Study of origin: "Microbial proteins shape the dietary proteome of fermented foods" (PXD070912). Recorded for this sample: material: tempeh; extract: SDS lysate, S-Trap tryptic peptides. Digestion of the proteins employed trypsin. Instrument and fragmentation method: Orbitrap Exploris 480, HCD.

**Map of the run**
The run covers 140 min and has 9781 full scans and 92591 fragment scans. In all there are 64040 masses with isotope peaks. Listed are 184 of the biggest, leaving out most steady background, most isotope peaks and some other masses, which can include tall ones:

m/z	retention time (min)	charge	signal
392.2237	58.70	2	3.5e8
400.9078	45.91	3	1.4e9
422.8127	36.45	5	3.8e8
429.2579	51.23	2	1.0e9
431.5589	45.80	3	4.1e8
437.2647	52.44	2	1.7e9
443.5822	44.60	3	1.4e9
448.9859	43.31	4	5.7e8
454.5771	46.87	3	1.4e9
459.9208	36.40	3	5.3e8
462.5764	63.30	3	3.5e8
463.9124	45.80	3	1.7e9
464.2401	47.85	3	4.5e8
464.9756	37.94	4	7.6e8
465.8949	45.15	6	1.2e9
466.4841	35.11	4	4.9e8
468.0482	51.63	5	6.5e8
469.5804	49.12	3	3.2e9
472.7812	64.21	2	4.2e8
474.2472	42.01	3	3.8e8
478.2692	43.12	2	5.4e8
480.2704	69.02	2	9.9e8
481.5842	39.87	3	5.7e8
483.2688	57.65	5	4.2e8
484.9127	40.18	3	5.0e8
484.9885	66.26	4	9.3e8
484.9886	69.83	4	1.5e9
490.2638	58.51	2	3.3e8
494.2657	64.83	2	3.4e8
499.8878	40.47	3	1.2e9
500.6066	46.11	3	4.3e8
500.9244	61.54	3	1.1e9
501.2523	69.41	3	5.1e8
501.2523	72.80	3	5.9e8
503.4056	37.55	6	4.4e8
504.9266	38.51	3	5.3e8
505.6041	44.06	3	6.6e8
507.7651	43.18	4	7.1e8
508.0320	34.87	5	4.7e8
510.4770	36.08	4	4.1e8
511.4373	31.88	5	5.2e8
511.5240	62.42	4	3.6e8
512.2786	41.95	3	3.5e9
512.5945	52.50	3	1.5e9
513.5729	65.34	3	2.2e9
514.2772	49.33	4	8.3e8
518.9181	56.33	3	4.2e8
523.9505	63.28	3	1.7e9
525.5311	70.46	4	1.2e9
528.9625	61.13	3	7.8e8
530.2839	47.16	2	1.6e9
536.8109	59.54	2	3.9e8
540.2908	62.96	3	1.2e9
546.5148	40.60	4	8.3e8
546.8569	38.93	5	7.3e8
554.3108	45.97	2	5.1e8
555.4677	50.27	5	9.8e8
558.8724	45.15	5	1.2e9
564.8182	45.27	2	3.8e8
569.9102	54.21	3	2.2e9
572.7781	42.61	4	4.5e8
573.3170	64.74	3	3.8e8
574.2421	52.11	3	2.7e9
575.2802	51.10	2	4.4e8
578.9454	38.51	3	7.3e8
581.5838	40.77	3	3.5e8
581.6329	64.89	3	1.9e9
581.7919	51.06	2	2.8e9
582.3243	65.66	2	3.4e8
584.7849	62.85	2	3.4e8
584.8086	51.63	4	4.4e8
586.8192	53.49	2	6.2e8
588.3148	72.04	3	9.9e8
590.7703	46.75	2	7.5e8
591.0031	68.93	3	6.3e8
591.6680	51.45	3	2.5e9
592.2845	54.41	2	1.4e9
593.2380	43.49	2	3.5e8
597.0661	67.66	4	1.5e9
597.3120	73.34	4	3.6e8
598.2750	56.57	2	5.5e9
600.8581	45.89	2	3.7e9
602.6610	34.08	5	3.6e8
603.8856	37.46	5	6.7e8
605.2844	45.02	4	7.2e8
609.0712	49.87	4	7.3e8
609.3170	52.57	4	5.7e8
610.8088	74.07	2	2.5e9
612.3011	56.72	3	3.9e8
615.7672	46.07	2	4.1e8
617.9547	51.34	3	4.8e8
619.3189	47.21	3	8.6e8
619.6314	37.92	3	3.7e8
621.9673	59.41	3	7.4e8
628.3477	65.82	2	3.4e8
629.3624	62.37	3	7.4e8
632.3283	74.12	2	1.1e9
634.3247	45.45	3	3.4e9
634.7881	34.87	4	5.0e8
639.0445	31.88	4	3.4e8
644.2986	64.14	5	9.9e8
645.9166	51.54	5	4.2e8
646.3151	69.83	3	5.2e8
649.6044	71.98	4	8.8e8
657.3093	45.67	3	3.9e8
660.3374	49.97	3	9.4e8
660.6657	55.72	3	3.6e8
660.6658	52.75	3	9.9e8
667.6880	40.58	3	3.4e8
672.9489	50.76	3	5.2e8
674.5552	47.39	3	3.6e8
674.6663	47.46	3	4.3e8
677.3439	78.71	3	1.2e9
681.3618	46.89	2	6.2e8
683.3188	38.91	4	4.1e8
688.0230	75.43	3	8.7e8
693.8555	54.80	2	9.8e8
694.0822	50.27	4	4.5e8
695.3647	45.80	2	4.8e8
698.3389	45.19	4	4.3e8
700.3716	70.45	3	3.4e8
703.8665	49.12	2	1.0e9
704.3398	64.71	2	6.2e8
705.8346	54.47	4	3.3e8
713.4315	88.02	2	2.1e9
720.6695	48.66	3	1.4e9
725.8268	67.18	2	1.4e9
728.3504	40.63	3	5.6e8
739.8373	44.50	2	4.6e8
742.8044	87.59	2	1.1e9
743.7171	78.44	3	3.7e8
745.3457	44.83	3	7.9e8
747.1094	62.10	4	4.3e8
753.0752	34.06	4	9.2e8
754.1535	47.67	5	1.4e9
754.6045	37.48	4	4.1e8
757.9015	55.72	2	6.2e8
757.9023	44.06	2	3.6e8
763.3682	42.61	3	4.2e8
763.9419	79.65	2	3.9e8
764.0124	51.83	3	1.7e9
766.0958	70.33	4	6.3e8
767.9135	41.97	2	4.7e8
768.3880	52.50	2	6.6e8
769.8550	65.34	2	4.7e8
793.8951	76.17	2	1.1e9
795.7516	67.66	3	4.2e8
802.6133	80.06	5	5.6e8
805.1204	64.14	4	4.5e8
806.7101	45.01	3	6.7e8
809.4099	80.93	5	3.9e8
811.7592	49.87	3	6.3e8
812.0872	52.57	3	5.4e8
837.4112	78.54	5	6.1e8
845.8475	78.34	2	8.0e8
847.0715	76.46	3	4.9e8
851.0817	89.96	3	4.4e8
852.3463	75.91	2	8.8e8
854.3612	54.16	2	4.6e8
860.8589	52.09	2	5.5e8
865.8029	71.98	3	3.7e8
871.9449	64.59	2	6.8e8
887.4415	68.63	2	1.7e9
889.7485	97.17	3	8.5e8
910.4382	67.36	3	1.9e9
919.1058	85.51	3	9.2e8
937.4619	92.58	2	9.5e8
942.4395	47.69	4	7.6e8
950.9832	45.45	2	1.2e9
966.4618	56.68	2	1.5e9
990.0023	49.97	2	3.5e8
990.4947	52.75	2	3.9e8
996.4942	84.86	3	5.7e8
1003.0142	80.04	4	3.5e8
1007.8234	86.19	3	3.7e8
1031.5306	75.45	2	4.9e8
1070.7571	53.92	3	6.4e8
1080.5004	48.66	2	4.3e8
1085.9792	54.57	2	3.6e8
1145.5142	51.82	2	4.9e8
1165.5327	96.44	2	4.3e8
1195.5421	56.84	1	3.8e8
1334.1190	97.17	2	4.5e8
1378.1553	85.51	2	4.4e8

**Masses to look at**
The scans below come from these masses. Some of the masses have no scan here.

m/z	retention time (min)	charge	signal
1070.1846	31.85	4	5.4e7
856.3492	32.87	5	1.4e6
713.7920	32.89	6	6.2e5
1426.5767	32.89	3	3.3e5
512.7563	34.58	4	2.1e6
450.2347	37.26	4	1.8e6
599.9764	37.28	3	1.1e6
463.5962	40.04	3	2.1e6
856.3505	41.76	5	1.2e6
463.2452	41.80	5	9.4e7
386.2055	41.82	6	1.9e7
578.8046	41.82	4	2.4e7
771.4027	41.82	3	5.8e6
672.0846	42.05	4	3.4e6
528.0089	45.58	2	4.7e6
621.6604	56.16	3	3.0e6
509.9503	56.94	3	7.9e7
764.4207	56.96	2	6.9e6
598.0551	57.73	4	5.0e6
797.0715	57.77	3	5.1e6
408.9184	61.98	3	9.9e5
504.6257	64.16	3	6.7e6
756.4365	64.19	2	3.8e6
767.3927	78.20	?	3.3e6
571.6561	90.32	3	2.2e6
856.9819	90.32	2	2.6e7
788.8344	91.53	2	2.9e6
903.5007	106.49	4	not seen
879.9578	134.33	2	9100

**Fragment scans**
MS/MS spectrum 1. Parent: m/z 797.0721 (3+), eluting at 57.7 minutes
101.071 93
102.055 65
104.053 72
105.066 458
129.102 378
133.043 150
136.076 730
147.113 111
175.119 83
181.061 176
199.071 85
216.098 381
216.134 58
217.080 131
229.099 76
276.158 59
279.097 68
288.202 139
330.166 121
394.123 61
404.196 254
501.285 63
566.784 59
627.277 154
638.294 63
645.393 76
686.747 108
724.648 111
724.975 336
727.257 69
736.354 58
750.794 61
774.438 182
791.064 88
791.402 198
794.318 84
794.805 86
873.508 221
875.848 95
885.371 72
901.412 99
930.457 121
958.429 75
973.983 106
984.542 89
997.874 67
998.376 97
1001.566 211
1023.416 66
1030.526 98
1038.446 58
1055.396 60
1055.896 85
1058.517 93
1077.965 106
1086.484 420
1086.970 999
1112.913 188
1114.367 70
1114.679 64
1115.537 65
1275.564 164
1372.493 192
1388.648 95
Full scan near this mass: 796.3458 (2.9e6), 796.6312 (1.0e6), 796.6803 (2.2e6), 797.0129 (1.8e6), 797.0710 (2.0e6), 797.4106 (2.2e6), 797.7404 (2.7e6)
Peak annotations: y1 = 147.11, y2 = 276.16, y5 = 645.39, y6 = 774.44, y7 = 873.51, y8 = 1001.57, y8^2 = 501.29, y16^2 = 973.98, y17^2 = 1030.53, b2 = 217.08, b3 = 330.17, b8 = 930.46, b9 = 1058.52, b10 = 1115.54, b11 = 1275.56, b11^2 = 638.29, b12 = 1388.65, y1-H2O = 129.10, y8-NH3 = 984.54, b2-H2O = 199.07, p-H2O^3 = 791.06, p-NH3^3 = 791.40, imm. Q = 101.07, imm. E = 102.06, imm. C(cam) = 133.04
Proposed sequence: TDLLSREDQGC(cam)IQVEKLQEK
Estimated confidence: secure
Close rivals: none in contention

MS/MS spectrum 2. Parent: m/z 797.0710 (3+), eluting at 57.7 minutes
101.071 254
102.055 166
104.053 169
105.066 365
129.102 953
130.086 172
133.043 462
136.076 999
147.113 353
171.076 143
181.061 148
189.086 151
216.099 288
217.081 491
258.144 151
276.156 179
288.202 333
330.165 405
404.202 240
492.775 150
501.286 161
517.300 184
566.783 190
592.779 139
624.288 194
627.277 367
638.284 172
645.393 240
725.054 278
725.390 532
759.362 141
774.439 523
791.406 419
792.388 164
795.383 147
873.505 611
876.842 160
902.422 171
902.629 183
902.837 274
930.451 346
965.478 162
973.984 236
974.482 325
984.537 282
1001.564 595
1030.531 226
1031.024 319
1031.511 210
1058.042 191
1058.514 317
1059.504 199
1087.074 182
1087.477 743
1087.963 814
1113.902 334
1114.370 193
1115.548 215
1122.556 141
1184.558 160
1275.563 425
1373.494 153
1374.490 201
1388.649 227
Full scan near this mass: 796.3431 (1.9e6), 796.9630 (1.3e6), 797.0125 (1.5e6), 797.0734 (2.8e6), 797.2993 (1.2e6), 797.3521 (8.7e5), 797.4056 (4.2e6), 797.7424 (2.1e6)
Same precursor as scan 1 and at about the same time. Shared peaks include scan 1's y2, y5, y6, y7, y8, y8^2, y16^2 and y17^2.
Peak annotations: y1 = 147.11, y2 = 276.16, y4 = 517.30, y5 = 645.39, y6 = 774.44, y7 = 873.51, y8 = 1001.56, y8^2 = 501.29, y16^2 = 973.98, y17^2 = 1030.53, y18^2 = 1087.07, b2 = 217.08, b3 = 330.17, b8 = 930.45, b9 = 1058.51, b10 = 1115.55, b11 = 1275.56, b11^2 = 638.28, b12 = 1388.65, y1-H2O = 129.10, y1-NH3 = 130.09, y2-H2O = 258.14, y8-NH3 = 984.54, y8-NH3^2 = 492.78, y16-NH3^2 = 965.48, a2 = 189.09, p-NH3^3 = 791.41, imm. Q = 101.07, imm. E = 102.06, imm. C(cam) = 133.04, y16^2 13C = 974.48, y17^2 13C = 1031.02
Proposed sequence: TDLLSREDQGC(cam)IQVEKLQEK
Estimated confidence: secure
Close rivals: none in contention

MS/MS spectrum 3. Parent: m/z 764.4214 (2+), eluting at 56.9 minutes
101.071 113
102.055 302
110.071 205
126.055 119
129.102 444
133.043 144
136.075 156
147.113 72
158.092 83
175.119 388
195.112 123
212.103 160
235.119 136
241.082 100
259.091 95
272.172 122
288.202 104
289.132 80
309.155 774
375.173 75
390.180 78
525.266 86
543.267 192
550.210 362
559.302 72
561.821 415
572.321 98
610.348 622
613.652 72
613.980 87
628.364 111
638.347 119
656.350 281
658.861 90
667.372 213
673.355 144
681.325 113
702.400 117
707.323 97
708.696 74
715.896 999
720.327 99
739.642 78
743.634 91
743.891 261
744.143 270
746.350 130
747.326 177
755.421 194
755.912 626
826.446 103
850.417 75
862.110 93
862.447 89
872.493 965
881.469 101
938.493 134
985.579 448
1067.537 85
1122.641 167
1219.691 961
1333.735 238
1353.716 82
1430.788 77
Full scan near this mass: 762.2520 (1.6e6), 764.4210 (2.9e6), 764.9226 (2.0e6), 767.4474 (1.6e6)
Peak annotations: y1 = 175.12, y2 = 288.20, y8 = 872.49, y9 = 985.58, y10 = 1122.64, y10^2 = 561.82, y11 = 1219.69, y11^2 = 610.35, y12 = 1333.74, y12^2 = 667.37, y13 = 1430.79, y13^2 = 715.90, b2 = 195.11, b3 = 309.16, b5 = 543.27, b6 = 656.35, b13 = 1353.72, y1-NH3 = 158.09, y12-NH3^2 = 658.86, b6-H2O = 638.35, p-H2O^2 = 755.42, p-NH3^2 = 755.91, int PN = 212.10, int PH = 235.12, int PNPHI = 559.30, imm. H = 110.07
Proposed sequence: PPNPHIGINVNSIR
Estimated confidence: secure
Close rivals: none in contention

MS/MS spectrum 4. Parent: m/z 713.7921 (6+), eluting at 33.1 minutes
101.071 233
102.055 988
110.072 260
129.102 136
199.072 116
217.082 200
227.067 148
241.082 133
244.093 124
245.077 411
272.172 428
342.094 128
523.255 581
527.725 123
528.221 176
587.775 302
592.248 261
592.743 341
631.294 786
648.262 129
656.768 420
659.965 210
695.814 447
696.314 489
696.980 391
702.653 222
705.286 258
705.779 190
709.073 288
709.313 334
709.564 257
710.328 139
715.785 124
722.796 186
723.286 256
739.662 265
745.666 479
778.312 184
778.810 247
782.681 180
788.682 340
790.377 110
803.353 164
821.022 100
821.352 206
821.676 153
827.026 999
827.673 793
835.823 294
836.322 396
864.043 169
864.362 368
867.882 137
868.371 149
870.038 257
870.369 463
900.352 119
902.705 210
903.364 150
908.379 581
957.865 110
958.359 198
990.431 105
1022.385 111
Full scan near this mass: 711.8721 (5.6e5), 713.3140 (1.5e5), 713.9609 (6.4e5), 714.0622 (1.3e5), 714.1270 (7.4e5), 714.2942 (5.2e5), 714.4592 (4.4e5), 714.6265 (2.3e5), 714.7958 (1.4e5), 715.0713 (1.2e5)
Peak annotations: y2 = 272.17, y9^2 = 523.26, y10^2 = 587.78, y11^2 = 631.29, y12^2 = 695.81, y14^2 = 803.35, y15^2 = 867.88, y17^3 = 659.97, y18^3 = 702.65, y19^3 = 745.67, y20^3 = 788.68, y21^3 = 827.03, y22^3 = 870.04, y23^3 = 908.38, b9^2 = 527.73, b10^2 = 592.25, b11^2 = 656.77, b13^2 = 778.31, b14^2 = 835.82, b15^2 = 900.35, b16^2 = 957.87, b17^2 = 1022.39, b11-NH3^2 = 648.26, b12-H2O^2 = 705.29, b12-NH3^2 = 705.78, int ES-H2O = 199.07, int ES = 217.08, int ED-H2O = 227.07, int DQ = 244.09, int ED = 245.08, imm. Q = 101.07, imm. E = 102.06, imm. H = 110.07, y12^2 13C = 696.31, b13^2 13C = 778.81, b14^2 13C = 836.32, y22^3 13C = 870.37, b16^2 13C = 958.36
Proposed sequence: HQGKESEEEEEDQDEDEEQDKESQESEGSESQREPR
Estimated confidence: probable
Close rivals: none in contention

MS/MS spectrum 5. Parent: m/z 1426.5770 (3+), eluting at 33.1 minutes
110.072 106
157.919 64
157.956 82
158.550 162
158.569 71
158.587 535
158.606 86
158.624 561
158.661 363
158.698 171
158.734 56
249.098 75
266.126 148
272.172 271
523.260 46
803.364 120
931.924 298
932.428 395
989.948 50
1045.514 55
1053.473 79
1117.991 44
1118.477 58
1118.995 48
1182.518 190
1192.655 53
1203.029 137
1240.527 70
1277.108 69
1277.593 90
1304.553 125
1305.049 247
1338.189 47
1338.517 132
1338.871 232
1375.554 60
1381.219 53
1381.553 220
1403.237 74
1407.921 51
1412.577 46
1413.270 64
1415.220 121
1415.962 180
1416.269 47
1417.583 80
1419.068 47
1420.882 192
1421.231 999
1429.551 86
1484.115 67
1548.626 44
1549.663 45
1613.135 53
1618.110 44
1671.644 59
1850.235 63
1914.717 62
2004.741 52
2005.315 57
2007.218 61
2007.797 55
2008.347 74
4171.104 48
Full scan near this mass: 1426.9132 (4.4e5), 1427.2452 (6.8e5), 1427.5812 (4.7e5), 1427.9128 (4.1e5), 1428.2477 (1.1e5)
Same neutral mass as scan 4, at another charge and at about the same time. Recurring here: scan 4's y2, y9^2 and y14^2.
Peak annotations: y2 = 272.17, y9 = 1045.51, y9^2 = 523.26, y14^2 = 803.36, y16^2 = 931.92, y18^2 = 1053.47, y19^2 = 1117.99, y20^2 = 1182.52, y22^2 = 1304.55, b2 = 266.13, b16 = 1914.72, y24-NH3^2 = 1417.58, b2-NH3 = 249.10, imm. H = 110.07, y16^2 13C = 932.43, y22^2 13C = 1305.05
Proposed sequence: HQGKESEEEEEDQDEDEEQDKESQESEGSESQREPR
Estimated confidence: probable
Close rivals: none in contention

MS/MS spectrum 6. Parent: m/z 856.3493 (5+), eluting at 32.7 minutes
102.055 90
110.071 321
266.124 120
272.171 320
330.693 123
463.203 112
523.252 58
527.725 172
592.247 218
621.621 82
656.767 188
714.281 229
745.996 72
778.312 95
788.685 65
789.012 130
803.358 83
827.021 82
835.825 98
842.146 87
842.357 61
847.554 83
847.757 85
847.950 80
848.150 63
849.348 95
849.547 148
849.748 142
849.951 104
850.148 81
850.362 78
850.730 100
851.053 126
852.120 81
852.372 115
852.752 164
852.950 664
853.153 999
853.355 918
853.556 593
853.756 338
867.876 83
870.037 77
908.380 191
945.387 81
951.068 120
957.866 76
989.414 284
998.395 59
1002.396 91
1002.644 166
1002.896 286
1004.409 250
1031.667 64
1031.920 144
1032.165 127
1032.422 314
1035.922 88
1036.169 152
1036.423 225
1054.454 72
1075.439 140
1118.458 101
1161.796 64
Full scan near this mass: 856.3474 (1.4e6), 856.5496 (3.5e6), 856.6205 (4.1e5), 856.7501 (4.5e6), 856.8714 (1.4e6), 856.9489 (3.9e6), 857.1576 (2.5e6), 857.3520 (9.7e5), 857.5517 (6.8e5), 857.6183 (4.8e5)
The same neutral mass as scan 5, in a different charge state and at about the same time. Shared peaks include scan 5's b2, y2, y9^2 and y14^2.
Peak annotations: y2 = 272.17, y9^2 = 523.25, y14^2 = 803.36, y15^2 = 867.88, y16^3 = 621.62, y20^3 = 788.69, y21^3 = 827.02, y22^3 = 870.04, y23^3 = 908.38, y24^3 = 951.07, y25^3 = 989.41, y26^3 = 1032.42, y27^3 = 1075.44, y28^3 = 1118.46, b2 = 266.12, b8^2 = 463.20, b9 = 1054.45, b9^2 = 527.73, b10^2 = 592.25, b11^2 = 656.77, b12^2 = 714.28, b13^2 = 778.31, b14^2 = 835.83, b16^2 = 957.87, b9-H2O = 1036.42, p-H2O^5 = 852.75, p-NH3^5 = 852.95, imm. E = 102.06, imm. H = 110.07, p-NH3^5 13C = 853.15, p-NH3^5 13C2 = 853.36, p-NH3^5 13C3 = 853.56
Proposed sequence: HQGKESEEEEEDQDEDEEQDKESQESEGSESQREPR
Estimated confidence: probable
Close rivals: none in contention

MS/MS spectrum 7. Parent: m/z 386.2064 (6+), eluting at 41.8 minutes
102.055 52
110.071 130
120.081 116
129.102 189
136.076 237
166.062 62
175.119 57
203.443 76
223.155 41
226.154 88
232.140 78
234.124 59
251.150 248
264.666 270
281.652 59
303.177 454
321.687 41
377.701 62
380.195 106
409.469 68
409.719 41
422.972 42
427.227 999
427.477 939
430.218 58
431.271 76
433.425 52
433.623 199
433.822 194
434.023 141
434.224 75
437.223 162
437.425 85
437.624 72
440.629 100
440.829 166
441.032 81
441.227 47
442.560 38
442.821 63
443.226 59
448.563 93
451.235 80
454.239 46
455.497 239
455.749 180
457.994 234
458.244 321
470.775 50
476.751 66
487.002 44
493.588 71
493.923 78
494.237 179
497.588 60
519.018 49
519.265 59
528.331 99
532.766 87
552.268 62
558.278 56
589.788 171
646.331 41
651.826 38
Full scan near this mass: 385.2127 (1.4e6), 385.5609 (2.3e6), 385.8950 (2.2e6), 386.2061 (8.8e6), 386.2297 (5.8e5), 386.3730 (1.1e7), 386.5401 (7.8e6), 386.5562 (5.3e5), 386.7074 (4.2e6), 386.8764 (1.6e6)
Peak annotations: y1 = 175.12, y2 = 232.14, y3 = 303.18, y4 = 431.27, y5^2 = 264.67, y6^2 = 321.69, y8^2 = 476.75, y13^3 = 493.59, b2 = 251.15, b3 = 380.20, b4 = 494.24, b12^3 = 454.24, a2 = 223.16, imm. E = 102.06, imm. H = 110.07, imm. F = 120.08, imm. Y = 136.08, y13^3 13C = 493.92
Proposed sequence: LHENIARPSRADFYNPKAGR
Estimated confidence: secure
Close rivals: none in contention

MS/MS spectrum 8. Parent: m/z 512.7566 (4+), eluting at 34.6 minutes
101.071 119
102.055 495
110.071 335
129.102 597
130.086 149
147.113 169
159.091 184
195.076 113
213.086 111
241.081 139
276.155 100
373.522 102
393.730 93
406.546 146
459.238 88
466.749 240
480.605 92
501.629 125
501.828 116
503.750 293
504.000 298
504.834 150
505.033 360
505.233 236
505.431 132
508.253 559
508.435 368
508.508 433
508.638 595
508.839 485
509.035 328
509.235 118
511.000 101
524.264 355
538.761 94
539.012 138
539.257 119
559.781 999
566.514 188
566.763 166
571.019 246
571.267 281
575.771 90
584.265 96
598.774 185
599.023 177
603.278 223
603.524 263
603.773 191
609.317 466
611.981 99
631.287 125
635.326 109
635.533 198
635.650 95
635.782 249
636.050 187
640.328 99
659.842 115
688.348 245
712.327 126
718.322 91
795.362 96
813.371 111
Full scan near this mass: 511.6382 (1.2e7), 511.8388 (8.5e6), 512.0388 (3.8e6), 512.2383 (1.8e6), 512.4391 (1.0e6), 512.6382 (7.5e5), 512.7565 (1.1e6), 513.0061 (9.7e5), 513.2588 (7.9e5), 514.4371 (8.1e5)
Peak annotations: y8^2 = 466.75, y9^2 = 524.26, y10^2 = 559.78, y10^3 = 373.52, y11^2 = 609.32, y11^3 = 406.55, y12^2 = 659.84, y13^2 = 688.35, y13^3 = 459.24, y19^3 = 640.33, b6-H2O = 584.27, b8-H2O = 712.33, b9-H2O = 813.37, a1 = 102.06, p-H2O^4 = 508.25, p-NH3^4 = 508.51
Proposed sequence: ESAKDAAGTVADKSREGAER
Estimated confidence: probable
Close rivals: none in contention

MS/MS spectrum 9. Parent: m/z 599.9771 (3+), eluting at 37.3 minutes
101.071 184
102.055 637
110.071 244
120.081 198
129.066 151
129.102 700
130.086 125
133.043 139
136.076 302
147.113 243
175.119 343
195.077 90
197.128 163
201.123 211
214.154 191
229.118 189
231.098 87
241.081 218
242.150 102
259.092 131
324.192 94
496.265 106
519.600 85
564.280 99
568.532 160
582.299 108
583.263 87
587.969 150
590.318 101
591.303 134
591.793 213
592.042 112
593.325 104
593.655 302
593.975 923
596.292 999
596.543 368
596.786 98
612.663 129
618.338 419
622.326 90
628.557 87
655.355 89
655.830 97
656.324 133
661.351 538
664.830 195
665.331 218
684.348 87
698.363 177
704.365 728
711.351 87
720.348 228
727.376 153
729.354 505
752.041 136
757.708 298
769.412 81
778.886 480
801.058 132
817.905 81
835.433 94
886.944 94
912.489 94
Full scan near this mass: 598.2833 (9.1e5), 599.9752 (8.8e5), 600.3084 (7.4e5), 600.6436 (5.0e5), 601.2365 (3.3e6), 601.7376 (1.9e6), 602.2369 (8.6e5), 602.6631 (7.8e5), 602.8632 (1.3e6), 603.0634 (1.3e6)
Peak annotations: y1 = 147.11, y5 = 590.32, y6 = 727.38, y8 = 912.49, y11^2 = 664.83, y12^2 = 729.35, y13^2 = 778.89, y14^2 = 835.43, b2 = 242.15, y1-H2O = 129.10, y1-NH3 = 130.09, y10-H2O^2 = 591.30, y10-NH3^2 = 591.79, y11-H2O^2 = 655.83, y11-NH3^2 = 656.32, y12-H2O^2 = 720.35, b3-NH3 = 324.19, b10-NH3^2 = 596.29, b14-NH3^2 = 817.91, a1 = 101.07, a2 = 214.15, p-H2O^3 = 593.98, imm. E = 102.06, imm. H = 110.07, y11^2 13C = 665.33
Proposed sequence: QLVEETWGKHKDAEK
Estimated confidence: secure
Close rivals: none in contention

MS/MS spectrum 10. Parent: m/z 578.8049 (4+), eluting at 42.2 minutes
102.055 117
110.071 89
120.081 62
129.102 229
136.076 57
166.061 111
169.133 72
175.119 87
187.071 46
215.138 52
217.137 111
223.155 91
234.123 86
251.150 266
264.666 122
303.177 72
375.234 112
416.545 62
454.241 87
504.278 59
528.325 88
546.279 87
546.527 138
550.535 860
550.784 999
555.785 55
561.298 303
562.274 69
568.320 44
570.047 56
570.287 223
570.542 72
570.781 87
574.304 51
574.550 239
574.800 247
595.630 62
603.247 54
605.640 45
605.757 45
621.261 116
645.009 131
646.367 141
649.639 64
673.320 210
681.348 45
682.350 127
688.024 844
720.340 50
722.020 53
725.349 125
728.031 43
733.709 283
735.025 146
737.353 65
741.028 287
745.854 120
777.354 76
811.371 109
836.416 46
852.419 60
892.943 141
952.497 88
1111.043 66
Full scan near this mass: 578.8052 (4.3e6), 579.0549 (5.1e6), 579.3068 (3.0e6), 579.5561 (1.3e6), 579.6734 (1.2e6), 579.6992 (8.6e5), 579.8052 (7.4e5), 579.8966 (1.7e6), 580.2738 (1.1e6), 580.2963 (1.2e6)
The same neutral mass as scan 7, in a different charge state and at about the same time. The peaks in common include scan 7's b2, b12^3, y1, y3 and y5^2.
Peak annotations: y1 = 175.12, y3 = 303.18, y5 = 528.33, y5^2 = 264.67, y8 = 952.50, y17^3 = 645.01, y18^3 = 688.02, y19^3 = 733.71, y19^4 = 550.54, b2 = 251.15, b12^3 = 454.24, b15^2 = 892.94, b15^3 = 595.63, y12-H2O^2 = 682.35, a2 = 223.16, p-H2O^4 = 574.30, p-NH3^4 = 574.55, imm. E = 102.06, imm. H = 110.07, imm. F = 120.08, imm. Y = 136.08, y19^4 13C = 550.78, p-NH3^4 13C = 574.80
Proposed sequence: LHENIARPSRADFYNPKAGR
Estimated confidence: probable
Close rivals: none in contention

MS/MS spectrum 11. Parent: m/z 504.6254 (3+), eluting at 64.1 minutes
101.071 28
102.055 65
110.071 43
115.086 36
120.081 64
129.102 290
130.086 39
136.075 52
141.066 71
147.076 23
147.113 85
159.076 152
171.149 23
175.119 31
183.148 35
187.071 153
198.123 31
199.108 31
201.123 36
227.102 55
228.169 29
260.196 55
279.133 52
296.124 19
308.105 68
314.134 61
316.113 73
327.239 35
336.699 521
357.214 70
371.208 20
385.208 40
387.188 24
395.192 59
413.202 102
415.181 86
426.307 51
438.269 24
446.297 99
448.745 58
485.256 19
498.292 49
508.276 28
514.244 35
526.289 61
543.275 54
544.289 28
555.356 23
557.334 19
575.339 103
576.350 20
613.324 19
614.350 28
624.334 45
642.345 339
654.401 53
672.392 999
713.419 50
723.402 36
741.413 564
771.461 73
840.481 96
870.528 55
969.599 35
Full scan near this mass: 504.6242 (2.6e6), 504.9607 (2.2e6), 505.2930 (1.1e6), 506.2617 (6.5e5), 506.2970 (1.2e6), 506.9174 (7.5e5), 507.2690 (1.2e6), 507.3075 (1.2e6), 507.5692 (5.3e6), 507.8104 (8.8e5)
Peak annotations: y1 = 147.11, y2 = 260.20, y4 = 446.30, y5 = 575.34, y6 = 672.39, y6^2 = 336.70, y7 = 771.46, y8 = 870.53, y9 = 969.60, b2 = 187.07, b3 = 316.11, b4 = 415.18, b5 = 543.28, b6 = 642.35, b7 = 741.41, b7^2 = 371.21, b8 = 840.48, y1-H2O = 129.10, y1-NH3 = 130.09, y5-H2O = 557.33, y12-H2O^2 = 654.40, b6-H2O = 624.33, b7-H2O = 723.40, a2 = 159.08, a4 = 387.19, a6 = 614.35, a7 = 713.42, int PE-CO = 199.11, int PE = 227.10, int VK = 228.17, int PES-H2O = 296.12, int PES = 314.13, int VKV = 327.24, int EVK = 357.21, int VPES = 413.20, int VKVV = 426.31, int PESVL = 526.29, imm. E = 102.06
Proposed sequence: GEEVKVVVPESVLK
Estimated confidence: secure
Close rivals: none in contention

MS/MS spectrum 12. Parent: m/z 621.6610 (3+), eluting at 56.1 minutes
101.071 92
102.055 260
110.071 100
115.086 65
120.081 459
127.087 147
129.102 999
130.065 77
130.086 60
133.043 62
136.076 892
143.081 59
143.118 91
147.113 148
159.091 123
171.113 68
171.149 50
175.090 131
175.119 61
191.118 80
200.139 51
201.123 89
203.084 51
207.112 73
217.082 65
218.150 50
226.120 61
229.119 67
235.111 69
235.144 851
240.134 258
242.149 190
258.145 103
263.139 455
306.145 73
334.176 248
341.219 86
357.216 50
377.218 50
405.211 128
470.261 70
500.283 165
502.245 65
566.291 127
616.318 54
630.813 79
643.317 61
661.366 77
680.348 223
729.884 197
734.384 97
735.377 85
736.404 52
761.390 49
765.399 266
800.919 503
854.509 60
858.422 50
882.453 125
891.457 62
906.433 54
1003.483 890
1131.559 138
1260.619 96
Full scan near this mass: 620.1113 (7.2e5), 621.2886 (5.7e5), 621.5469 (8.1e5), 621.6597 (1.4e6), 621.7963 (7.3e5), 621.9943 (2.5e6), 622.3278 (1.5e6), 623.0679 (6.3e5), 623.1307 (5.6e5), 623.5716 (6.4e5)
Peak annotations: y1 = 147.11, y2 = 218.15, y5 = 500.28, y7 = 734.38, y9 = 906.43, y10 = 1003.48, y10^2 = 502.25, y11^2 = 566.29, y12 = 1260.62, y12^2 = 630.81, y13^2 = 680.35, y14^2 = 729.88, y15^2 = 765.40, y16^2 = 800.92, y17^2 = 882.45, b2 = 263.14, b3 = 334.18, b4 = 405.21, y1-H2O = 129.10, y1-NH3 = 130.09, y2-H2O = 200.14, y2-NH3 = 201.12, a2 = 235.14, a4 = 377.22, int AA-CO = 115.09, int AA = 143.08, int AV-CO = 143.12, int AV = 171.11, int VE = 229.12, int EK-H2O = 240.13, int AAV = 242.15, int EK = 258.15, int YAA = 306.15, int AAVV = 341.22, int VEK = 357.22, imm. E = 102.06, imm. F = 120.08, imm. Y = 136.08
Proposed sequence: VYAAVVEKPGDSFPNAAK
Estimated confidence: secure
Close rivals: none in contention

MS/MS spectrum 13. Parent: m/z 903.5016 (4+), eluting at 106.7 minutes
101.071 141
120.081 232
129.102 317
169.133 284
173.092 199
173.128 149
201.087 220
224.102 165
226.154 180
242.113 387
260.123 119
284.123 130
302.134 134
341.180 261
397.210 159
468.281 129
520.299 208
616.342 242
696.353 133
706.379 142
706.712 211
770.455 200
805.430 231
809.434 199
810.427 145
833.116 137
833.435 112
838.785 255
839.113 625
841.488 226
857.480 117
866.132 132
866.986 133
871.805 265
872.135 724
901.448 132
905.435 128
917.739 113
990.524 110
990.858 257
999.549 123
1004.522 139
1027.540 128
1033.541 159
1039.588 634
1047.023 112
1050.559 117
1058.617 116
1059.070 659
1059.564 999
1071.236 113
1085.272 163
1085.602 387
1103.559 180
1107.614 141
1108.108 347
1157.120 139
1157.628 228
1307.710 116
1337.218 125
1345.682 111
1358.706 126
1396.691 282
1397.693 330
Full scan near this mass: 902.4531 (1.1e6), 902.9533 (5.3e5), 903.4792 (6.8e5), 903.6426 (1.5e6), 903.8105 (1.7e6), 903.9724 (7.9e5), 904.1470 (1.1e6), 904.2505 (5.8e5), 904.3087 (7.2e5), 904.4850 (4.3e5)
Peak annotations: none made
Proposed sequence: no reliable match

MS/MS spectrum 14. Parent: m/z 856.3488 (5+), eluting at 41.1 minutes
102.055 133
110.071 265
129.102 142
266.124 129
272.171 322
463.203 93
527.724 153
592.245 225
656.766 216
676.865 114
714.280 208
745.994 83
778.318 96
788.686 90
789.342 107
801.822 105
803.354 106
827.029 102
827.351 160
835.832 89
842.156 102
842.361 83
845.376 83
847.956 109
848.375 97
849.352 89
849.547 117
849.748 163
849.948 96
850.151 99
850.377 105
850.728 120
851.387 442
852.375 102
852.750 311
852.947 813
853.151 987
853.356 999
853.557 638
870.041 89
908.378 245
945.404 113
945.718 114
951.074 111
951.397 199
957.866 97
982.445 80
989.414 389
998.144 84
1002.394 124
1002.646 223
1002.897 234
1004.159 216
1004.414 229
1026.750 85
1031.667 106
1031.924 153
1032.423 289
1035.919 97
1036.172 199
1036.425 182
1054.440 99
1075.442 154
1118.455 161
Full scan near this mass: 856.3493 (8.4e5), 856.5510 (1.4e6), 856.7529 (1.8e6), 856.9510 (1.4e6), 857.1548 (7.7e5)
Same neutral mass as scan 4, at another charge, but 8 min later. Recurring here: scan 4's b14^2, b16^2, y2, y14^2, y20^3, y21^3, y22^3 and y23^3.
Peak annotations: y2 = 272.17, y14^2 = 803.35, y20^3 = 788.69, y21^3 = 827.03, y22^3 = 870.04, y23^3 = 908.38, y24^3 = 951.07, y25^3 = 989.41, y26^3 = 1032.42, y27^3 = 1075.44, y28^3 = 1118.46, b2 = 266.12, b8^2 = 463.20, b9 = 1054.44, b9^2 = 527.72, b10^2 = 592.25, b11^2 = 656.77, b12^2 = 714.28, b13^2 = 778.32, b14^2 = 835.83, b16^2 = 957.87, b9-H2O = 1036.43, p-H2O^5 = 852.75, p-NH3^5 = 852.95, imm. E = 102.06, imm. H = 110.07, p-NH3^5 13C = 853.15, p-NH3^5 13C2 = 853.36, p-NH3^5 13C3 = 853.56
Proposed sequence: HQGKESEEEEEDQDEDEEQDKESQESEGSESQREPR
Estimated confidence: probable
Close rivals: none in contention

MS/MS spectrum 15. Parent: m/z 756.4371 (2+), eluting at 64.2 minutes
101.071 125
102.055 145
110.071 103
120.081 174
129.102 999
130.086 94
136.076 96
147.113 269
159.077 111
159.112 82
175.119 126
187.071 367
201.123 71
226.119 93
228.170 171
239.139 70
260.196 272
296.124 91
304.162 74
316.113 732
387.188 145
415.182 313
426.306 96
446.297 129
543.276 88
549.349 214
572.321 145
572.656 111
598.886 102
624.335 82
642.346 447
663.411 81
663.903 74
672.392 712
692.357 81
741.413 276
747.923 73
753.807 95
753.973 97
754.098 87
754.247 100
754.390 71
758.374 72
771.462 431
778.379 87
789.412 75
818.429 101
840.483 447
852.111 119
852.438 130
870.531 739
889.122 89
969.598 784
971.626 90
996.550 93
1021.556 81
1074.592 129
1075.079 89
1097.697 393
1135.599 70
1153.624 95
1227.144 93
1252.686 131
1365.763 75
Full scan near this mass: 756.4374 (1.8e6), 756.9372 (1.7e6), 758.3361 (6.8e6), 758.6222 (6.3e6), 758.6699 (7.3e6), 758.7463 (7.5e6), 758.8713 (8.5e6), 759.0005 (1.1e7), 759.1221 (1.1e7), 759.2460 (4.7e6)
Same neutral mass as scan 11, at another charge and at about the same time. The peaks in common include that scan's b8, y1, y2, y4, y6, y7, y8 and y9.
Peak annotations: y1 = 147.11, y2 = 260.20, y4 = 446.30, y6 = 672.39, y7 = 771.46, y8 = 870.53, y9 = 969.60, y10 = 1097.70, y10^2 = 549.35, y11^2 = 598.89, y12^2 = 663.41, b2 = 187.07, b3 = 316.11, b4 = 415.18, b5 = 543.28, b6 = 642.35, b7 = 741.41, b8 = 840.48, b12 = 1252.69, b13 = 1365.76, y1-H2O = 129.10, y1-NH3 = 130.09, b6-H2O = 624.34, b11-H2O = 1135.60, a2 = 159.08, a4 = 387.19, p-NH3^2 = 747.92, int VK = 228.17, int VKVV = 426.31, imm. E = 102.06
Proposed sequence: GEEVKVVVPESVLK
Estimated confidence: secure
Close rivals: none in contention

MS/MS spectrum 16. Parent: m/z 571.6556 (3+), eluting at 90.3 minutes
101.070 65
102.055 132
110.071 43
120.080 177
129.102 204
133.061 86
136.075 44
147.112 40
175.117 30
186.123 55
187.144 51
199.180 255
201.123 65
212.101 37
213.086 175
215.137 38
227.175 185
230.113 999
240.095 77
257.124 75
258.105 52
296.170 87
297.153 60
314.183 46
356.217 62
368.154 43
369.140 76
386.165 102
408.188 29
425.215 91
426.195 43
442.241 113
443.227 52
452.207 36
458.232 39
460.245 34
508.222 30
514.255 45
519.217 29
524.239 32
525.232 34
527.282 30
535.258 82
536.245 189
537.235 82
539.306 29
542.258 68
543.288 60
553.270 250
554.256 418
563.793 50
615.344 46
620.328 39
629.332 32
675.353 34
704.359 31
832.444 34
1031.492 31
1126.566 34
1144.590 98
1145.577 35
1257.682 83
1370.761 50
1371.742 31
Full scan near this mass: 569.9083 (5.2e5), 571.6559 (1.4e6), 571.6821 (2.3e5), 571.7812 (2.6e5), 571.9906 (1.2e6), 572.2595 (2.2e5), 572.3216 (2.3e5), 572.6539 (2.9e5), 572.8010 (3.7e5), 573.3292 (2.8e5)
Peak annotations: y1 = 133.06, y2 = 230.11, b2 = 227.18, b3 = 356.22, b6 = 704.36, b7 = 832.44, b10 = 1144.59, b11 = 1257.68, b12 = 1370.76, y2-H2O = 212.10, y2-NH3 = 213.09, b10-H2O^2 = 563.79, a2 = 199.18, imm. E = 102.06, imm. F = 120.08
Proposed sequence: ILEFNSKPNTLLLPN
Estimated confidence: secure
Close rivals: none in contention

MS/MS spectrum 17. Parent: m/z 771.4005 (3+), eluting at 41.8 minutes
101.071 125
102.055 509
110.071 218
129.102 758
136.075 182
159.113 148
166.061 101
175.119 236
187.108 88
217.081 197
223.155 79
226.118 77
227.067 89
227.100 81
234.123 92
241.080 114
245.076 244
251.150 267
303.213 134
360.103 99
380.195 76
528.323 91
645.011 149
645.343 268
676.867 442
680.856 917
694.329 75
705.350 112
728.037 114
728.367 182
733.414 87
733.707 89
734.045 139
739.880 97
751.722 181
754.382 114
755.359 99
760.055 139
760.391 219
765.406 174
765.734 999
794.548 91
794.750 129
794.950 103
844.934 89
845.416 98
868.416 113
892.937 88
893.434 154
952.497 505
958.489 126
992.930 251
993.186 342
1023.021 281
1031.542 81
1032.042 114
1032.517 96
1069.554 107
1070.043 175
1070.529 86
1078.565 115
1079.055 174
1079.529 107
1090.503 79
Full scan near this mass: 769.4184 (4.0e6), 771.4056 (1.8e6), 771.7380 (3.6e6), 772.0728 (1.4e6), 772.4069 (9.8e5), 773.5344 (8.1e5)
The same neutral mass as scan 10, in a different charge state and at about the same time. Recurring here: scan 10's b2, b15^2, y1, y5, y8, y17^3 and y19^3.
Peak annotations: y1 = 175.12, y5 = 528.32, y8 = 952.50, y13^2 = 739.88, y17^3 = 645.01, y18^2 = 1031.54, y19^3 = 733.71, b2 = 251.15, b3 = 380.20, b12^2 = 680.86, b13^2 = 754.38, b15^2 = 892.94, b19^2 = 1069.55, y15-NH3^2 = 844.93, y17-NH3^2 = 958.49, y18-NH3^2 = 1023.02, b18-H2O^2 = 1032.04, b18-NH3^2 = 1032.52, a2 = 223.16, p-H2O^3 = 765.41, p-NH3^3 = 765.73, imm. E = 102.06, imm. H = 110.07, imm. Y = 136.08, y17^3 13C = 645.34, y19^3 13C = 734.05, b15^2 13C = 893.43
Proposed sequence: LHENIARPSRADFYNPKAGR
Estimated confidence: probable
Close rivals: none in contention

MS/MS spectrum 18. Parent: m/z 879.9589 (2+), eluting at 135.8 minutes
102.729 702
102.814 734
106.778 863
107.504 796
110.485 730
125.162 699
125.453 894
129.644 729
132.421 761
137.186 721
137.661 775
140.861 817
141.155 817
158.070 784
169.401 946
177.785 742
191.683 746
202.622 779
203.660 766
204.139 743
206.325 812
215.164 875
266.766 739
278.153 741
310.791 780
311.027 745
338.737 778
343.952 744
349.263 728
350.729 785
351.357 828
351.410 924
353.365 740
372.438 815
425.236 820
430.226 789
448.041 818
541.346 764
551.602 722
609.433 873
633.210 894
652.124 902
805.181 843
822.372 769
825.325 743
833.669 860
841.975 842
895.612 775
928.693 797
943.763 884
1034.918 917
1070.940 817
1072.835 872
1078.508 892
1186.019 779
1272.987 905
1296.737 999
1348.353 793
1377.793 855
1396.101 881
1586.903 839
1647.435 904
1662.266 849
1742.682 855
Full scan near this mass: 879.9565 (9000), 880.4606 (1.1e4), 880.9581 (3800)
Peak annotations: y2 = 278.15, b10 = 1078.51
Proposed sequence: TNTKC(cam)LSTTAFKKMK
Estimated confidence: outside chance
Close rivals: none in contention

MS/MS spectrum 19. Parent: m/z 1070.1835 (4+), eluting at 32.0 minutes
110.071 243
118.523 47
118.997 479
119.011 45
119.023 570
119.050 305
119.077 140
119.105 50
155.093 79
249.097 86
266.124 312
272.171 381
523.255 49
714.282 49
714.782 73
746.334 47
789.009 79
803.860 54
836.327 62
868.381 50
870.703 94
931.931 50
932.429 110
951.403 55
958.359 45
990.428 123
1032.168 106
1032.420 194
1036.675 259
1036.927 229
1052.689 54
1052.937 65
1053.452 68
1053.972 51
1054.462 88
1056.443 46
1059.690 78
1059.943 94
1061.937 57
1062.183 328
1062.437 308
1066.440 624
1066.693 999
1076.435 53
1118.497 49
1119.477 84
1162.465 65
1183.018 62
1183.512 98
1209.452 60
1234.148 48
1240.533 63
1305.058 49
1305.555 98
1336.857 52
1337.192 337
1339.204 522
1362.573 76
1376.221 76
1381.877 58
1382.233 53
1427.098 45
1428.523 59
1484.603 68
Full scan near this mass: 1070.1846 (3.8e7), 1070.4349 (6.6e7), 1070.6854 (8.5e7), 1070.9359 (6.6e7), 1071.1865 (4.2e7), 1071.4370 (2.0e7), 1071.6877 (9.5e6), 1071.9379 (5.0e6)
The same neutral mass as scan 14, in a different charge state, but 9 min earlier. Shared peaks include that scan's b2, b12^2, y2 and y26^3.
Peak annotations: y2 = 272.17, y9^2 = 523.26, y16^2 = 931.93, y26^3 = 1032.42, b2 = 266.12, b12^2 = 714.28, b2-NH3 = 249.10, imm. H = 110.07, b12^2 13C = 714.78, y16^2 13C = 932.43
Proposed sequence: HQGKESEEEEEDQDEDEEQDKESQESEGSESQREPR
Estimated confidence: uncertain
Close rivals: none in contention

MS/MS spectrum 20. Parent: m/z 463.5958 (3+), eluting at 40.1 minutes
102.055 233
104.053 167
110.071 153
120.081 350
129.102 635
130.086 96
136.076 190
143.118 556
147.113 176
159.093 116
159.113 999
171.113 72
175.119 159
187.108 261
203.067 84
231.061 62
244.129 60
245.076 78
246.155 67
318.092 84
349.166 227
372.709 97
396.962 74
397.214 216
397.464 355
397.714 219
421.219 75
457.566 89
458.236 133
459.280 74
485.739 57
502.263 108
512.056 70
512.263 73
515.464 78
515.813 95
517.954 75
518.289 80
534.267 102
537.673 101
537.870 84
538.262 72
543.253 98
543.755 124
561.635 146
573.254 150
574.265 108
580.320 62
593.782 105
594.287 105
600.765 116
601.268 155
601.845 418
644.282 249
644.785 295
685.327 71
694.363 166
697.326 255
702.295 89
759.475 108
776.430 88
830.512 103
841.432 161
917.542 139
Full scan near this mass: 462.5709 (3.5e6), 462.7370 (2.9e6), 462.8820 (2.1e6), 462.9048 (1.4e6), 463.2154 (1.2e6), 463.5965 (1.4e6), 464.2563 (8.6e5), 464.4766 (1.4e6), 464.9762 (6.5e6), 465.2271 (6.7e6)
Peak annotations: y1 = 147.11, y7 = 759.48, y8 = 830.51, y9 = 917.54, y9^2 = 459.28, y10^2 = 515.81, y12^2 = 601.85, b2 = 187.11, b3 = 244.13, y1-H2O = 129.10, y1-NH3 = 130.09, a2 = 159.11
Proposed sequence: SVGDLSAADLKGKK
Estimated confidence: secure
Close rivals: none in contention

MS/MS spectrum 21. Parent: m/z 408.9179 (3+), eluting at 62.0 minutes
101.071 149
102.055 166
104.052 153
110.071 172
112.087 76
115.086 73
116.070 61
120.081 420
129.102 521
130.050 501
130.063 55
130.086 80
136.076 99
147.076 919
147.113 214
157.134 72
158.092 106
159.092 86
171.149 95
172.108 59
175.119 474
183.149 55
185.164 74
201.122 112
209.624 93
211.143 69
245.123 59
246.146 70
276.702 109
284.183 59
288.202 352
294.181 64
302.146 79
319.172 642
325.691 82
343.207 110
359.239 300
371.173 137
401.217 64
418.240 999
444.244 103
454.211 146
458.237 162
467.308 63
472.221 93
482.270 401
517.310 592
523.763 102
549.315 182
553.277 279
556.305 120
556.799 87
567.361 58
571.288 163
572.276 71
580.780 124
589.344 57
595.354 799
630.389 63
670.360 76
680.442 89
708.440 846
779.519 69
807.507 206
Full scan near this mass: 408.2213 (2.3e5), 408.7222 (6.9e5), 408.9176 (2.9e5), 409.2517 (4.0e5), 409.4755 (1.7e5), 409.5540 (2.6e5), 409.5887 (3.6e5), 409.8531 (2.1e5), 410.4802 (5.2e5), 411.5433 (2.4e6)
Peak annotations: y1 = 175.12, y3 = 319.17, y4 = 418.24, y4^2 = 209.62, y5 = 517.31, y6 = 630.39, b4 = 482.27, b5 = 595.35, b6 = 708.44, b7 = 807.51, y1-NH3 = 158.09, y2-NH3 = 245.12, y3-NH3 = 302.15, y4-NH3 = 401.22, a5 = 567.36, a6 = 680.44, imm. R-NH3 = 112.09
Proposed sequence: LRPDLLVVGSR
Estimated confidence: secure
Close rivals: none in contention

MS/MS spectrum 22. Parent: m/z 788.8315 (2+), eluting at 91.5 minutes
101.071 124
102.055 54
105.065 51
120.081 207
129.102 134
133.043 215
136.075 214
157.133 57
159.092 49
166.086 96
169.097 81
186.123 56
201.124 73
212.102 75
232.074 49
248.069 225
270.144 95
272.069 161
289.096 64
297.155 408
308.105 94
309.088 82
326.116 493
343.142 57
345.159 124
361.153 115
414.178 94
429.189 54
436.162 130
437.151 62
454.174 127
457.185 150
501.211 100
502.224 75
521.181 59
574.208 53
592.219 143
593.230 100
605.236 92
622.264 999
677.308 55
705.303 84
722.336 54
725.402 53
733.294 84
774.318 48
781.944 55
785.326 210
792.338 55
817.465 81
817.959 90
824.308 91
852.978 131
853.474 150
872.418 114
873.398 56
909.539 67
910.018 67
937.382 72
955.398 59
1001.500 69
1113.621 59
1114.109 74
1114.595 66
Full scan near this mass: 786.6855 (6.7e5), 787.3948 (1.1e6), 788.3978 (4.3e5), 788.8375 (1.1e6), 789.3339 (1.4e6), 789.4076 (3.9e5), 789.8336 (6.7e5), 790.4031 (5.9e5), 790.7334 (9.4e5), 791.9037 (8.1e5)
Peak annotations: y1 = 166.09, y2 = 326.12, y3 = 454.17, y5 = 622.26, y6 = 785.33, b2 = 248.07, b3 = 361.15, b4 = 521.18, b5 = 592.22, b6 = 705.30, b7 = 792.34, b8 = 955.40, y2-H2O = 308.11, y3-H2O = 436.16, y3-NH3 = 437.15, y5-NH3 = 605.24, b3-H2O = 343.14, b5-H2O = 574.21, b7-H2O = 774.32, b8-H2O = 937.38, a6 = 677.31, int PA = 169.10, int LS = 201.12, int C(cam)A = 232.07, int QC(cam) = 289.10, int PAQ = 297.16, int IC(cam)A = 345.16, int PAQC(cam) = 457.19, imm. Q = 101.07, imm. F = 120.08, imm. C(cam) = 133.04, imm. Y = 136.08
Proposed sequence: SC(cam)IC(cam)ALSYPAQC(cam)F
Estimated confidence: secure
Close rivals: none in contention

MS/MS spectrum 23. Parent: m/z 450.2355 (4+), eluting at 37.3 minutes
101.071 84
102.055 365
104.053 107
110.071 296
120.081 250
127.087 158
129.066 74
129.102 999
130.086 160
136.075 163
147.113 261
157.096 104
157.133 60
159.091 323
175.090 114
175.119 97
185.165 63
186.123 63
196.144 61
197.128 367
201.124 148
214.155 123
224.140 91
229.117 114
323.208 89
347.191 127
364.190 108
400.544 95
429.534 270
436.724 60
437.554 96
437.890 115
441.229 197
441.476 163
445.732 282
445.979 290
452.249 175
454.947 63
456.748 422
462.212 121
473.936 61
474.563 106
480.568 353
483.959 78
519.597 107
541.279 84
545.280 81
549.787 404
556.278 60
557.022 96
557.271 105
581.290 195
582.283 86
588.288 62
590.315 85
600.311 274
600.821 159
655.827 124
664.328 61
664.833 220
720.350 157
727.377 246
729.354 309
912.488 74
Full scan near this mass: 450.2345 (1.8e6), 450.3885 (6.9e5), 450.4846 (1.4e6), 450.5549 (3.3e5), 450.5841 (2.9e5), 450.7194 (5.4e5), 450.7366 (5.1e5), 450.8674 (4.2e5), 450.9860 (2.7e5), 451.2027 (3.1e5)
The same neutral mass as scan 9, in a different charge state and at about the same time. Recurring here: that scan's y1, y5, y6, y8, y11^2 and y12^2.
Peak annotations: y1 = 147.11, y3 = 347.19, y5 = 590.32, y6 = 727.38, y6^2 = 364.19, y8 = 912.49, y8^2 = 456.75, y9^2 = 549.79, y10^2 = 600.31, y10^3 = 400.54, y11^2 = 664.83, y12^2 = 729.35, y13^3 = 519.60, y1-H2O = 129.10, y1-NH3 = 130.09, y9-NH3^2 = 541.28, y11-H2O^2 = 655.83, y12-H2O^2 = 720.35, b2-H2O = 224.14, b3-H2O = 323.21, b4-H2O = 452.25, b5-H2O = 581.29, b5-NH3 = 582.28, a1 = 101.07, a2 = 214.16, p-H2O^4 = 445.73, p-NH3^4 = 445.98, int GK = 186.12, int VE-CO = 201.12, int VE = 229.12, imm. E = 102.06, imm. H = 110.07, imm. W = 159.09
Proposed sequence: QLVEETWGKHKDAEK
Estimated confidence: secure
Close rivals: none in contention

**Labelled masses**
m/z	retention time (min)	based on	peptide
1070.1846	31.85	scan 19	HQGKESEEEEEDQDEDEEQDKESQESEGSESQREPR (uncertain)
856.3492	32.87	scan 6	HQGKESEEEEEDQDEDEEQDKESQESEGSESQREPR
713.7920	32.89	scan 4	HQGKESEEEEEDQDEDEEQDKESQESEGSESQREPR
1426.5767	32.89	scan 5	HQGKESEEEEEDQDEDEEQDKESQESEGSESQREPR
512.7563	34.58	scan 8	ESAKDAAGTVADKSREGAER
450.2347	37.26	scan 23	QLVEETWGKHKDAEK
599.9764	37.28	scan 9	QLVEETWGKHKDAEK
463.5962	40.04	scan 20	SVGDLSAADLKGKK
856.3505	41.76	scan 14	HQGKESEEEEEDQDEDEEQDKESQESEGSESQREPR
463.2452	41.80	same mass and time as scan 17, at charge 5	LHENIARPSRADFYNPKAGR
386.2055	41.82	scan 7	LHENIARPSRADFYNPKAGR
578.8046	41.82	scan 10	LHENIARPSRADFYNPKAGR
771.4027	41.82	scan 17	LHENIARPSRADFYNPKAGR
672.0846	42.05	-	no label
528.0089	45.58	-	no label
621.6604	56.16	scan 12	VYAAVVEKPGDSFPNAAK
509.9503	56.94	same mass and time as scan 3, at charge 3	PPNPHIGINVNSIR
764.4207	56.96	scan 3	PPNPHIGINVNSIR
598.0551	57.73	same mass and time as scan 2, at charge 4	TDLLSREDQGC(cam)IQVEKLQEK
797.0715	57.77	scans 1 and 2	TDLLSREDQGC(cam)IQVEKLQEK
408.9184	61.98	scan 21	LRPDLLVVGSR
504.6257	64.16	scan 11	GEEVKVVVPESVLK
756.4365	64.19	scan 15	GEEVKVVVPESVLK
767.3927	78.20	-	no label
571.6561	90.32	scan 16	ILEFNSKPNTLLLPN
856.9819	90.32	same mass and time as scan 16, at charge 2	ILEFNSKPNTLLLPN
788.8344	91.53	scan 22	SC(cam)IC(cam)ALSYPAQC(cam)F
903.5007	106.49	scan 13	no label
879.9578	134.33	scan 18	TNTKC(cam)LSTTAFKKMK (only a guess)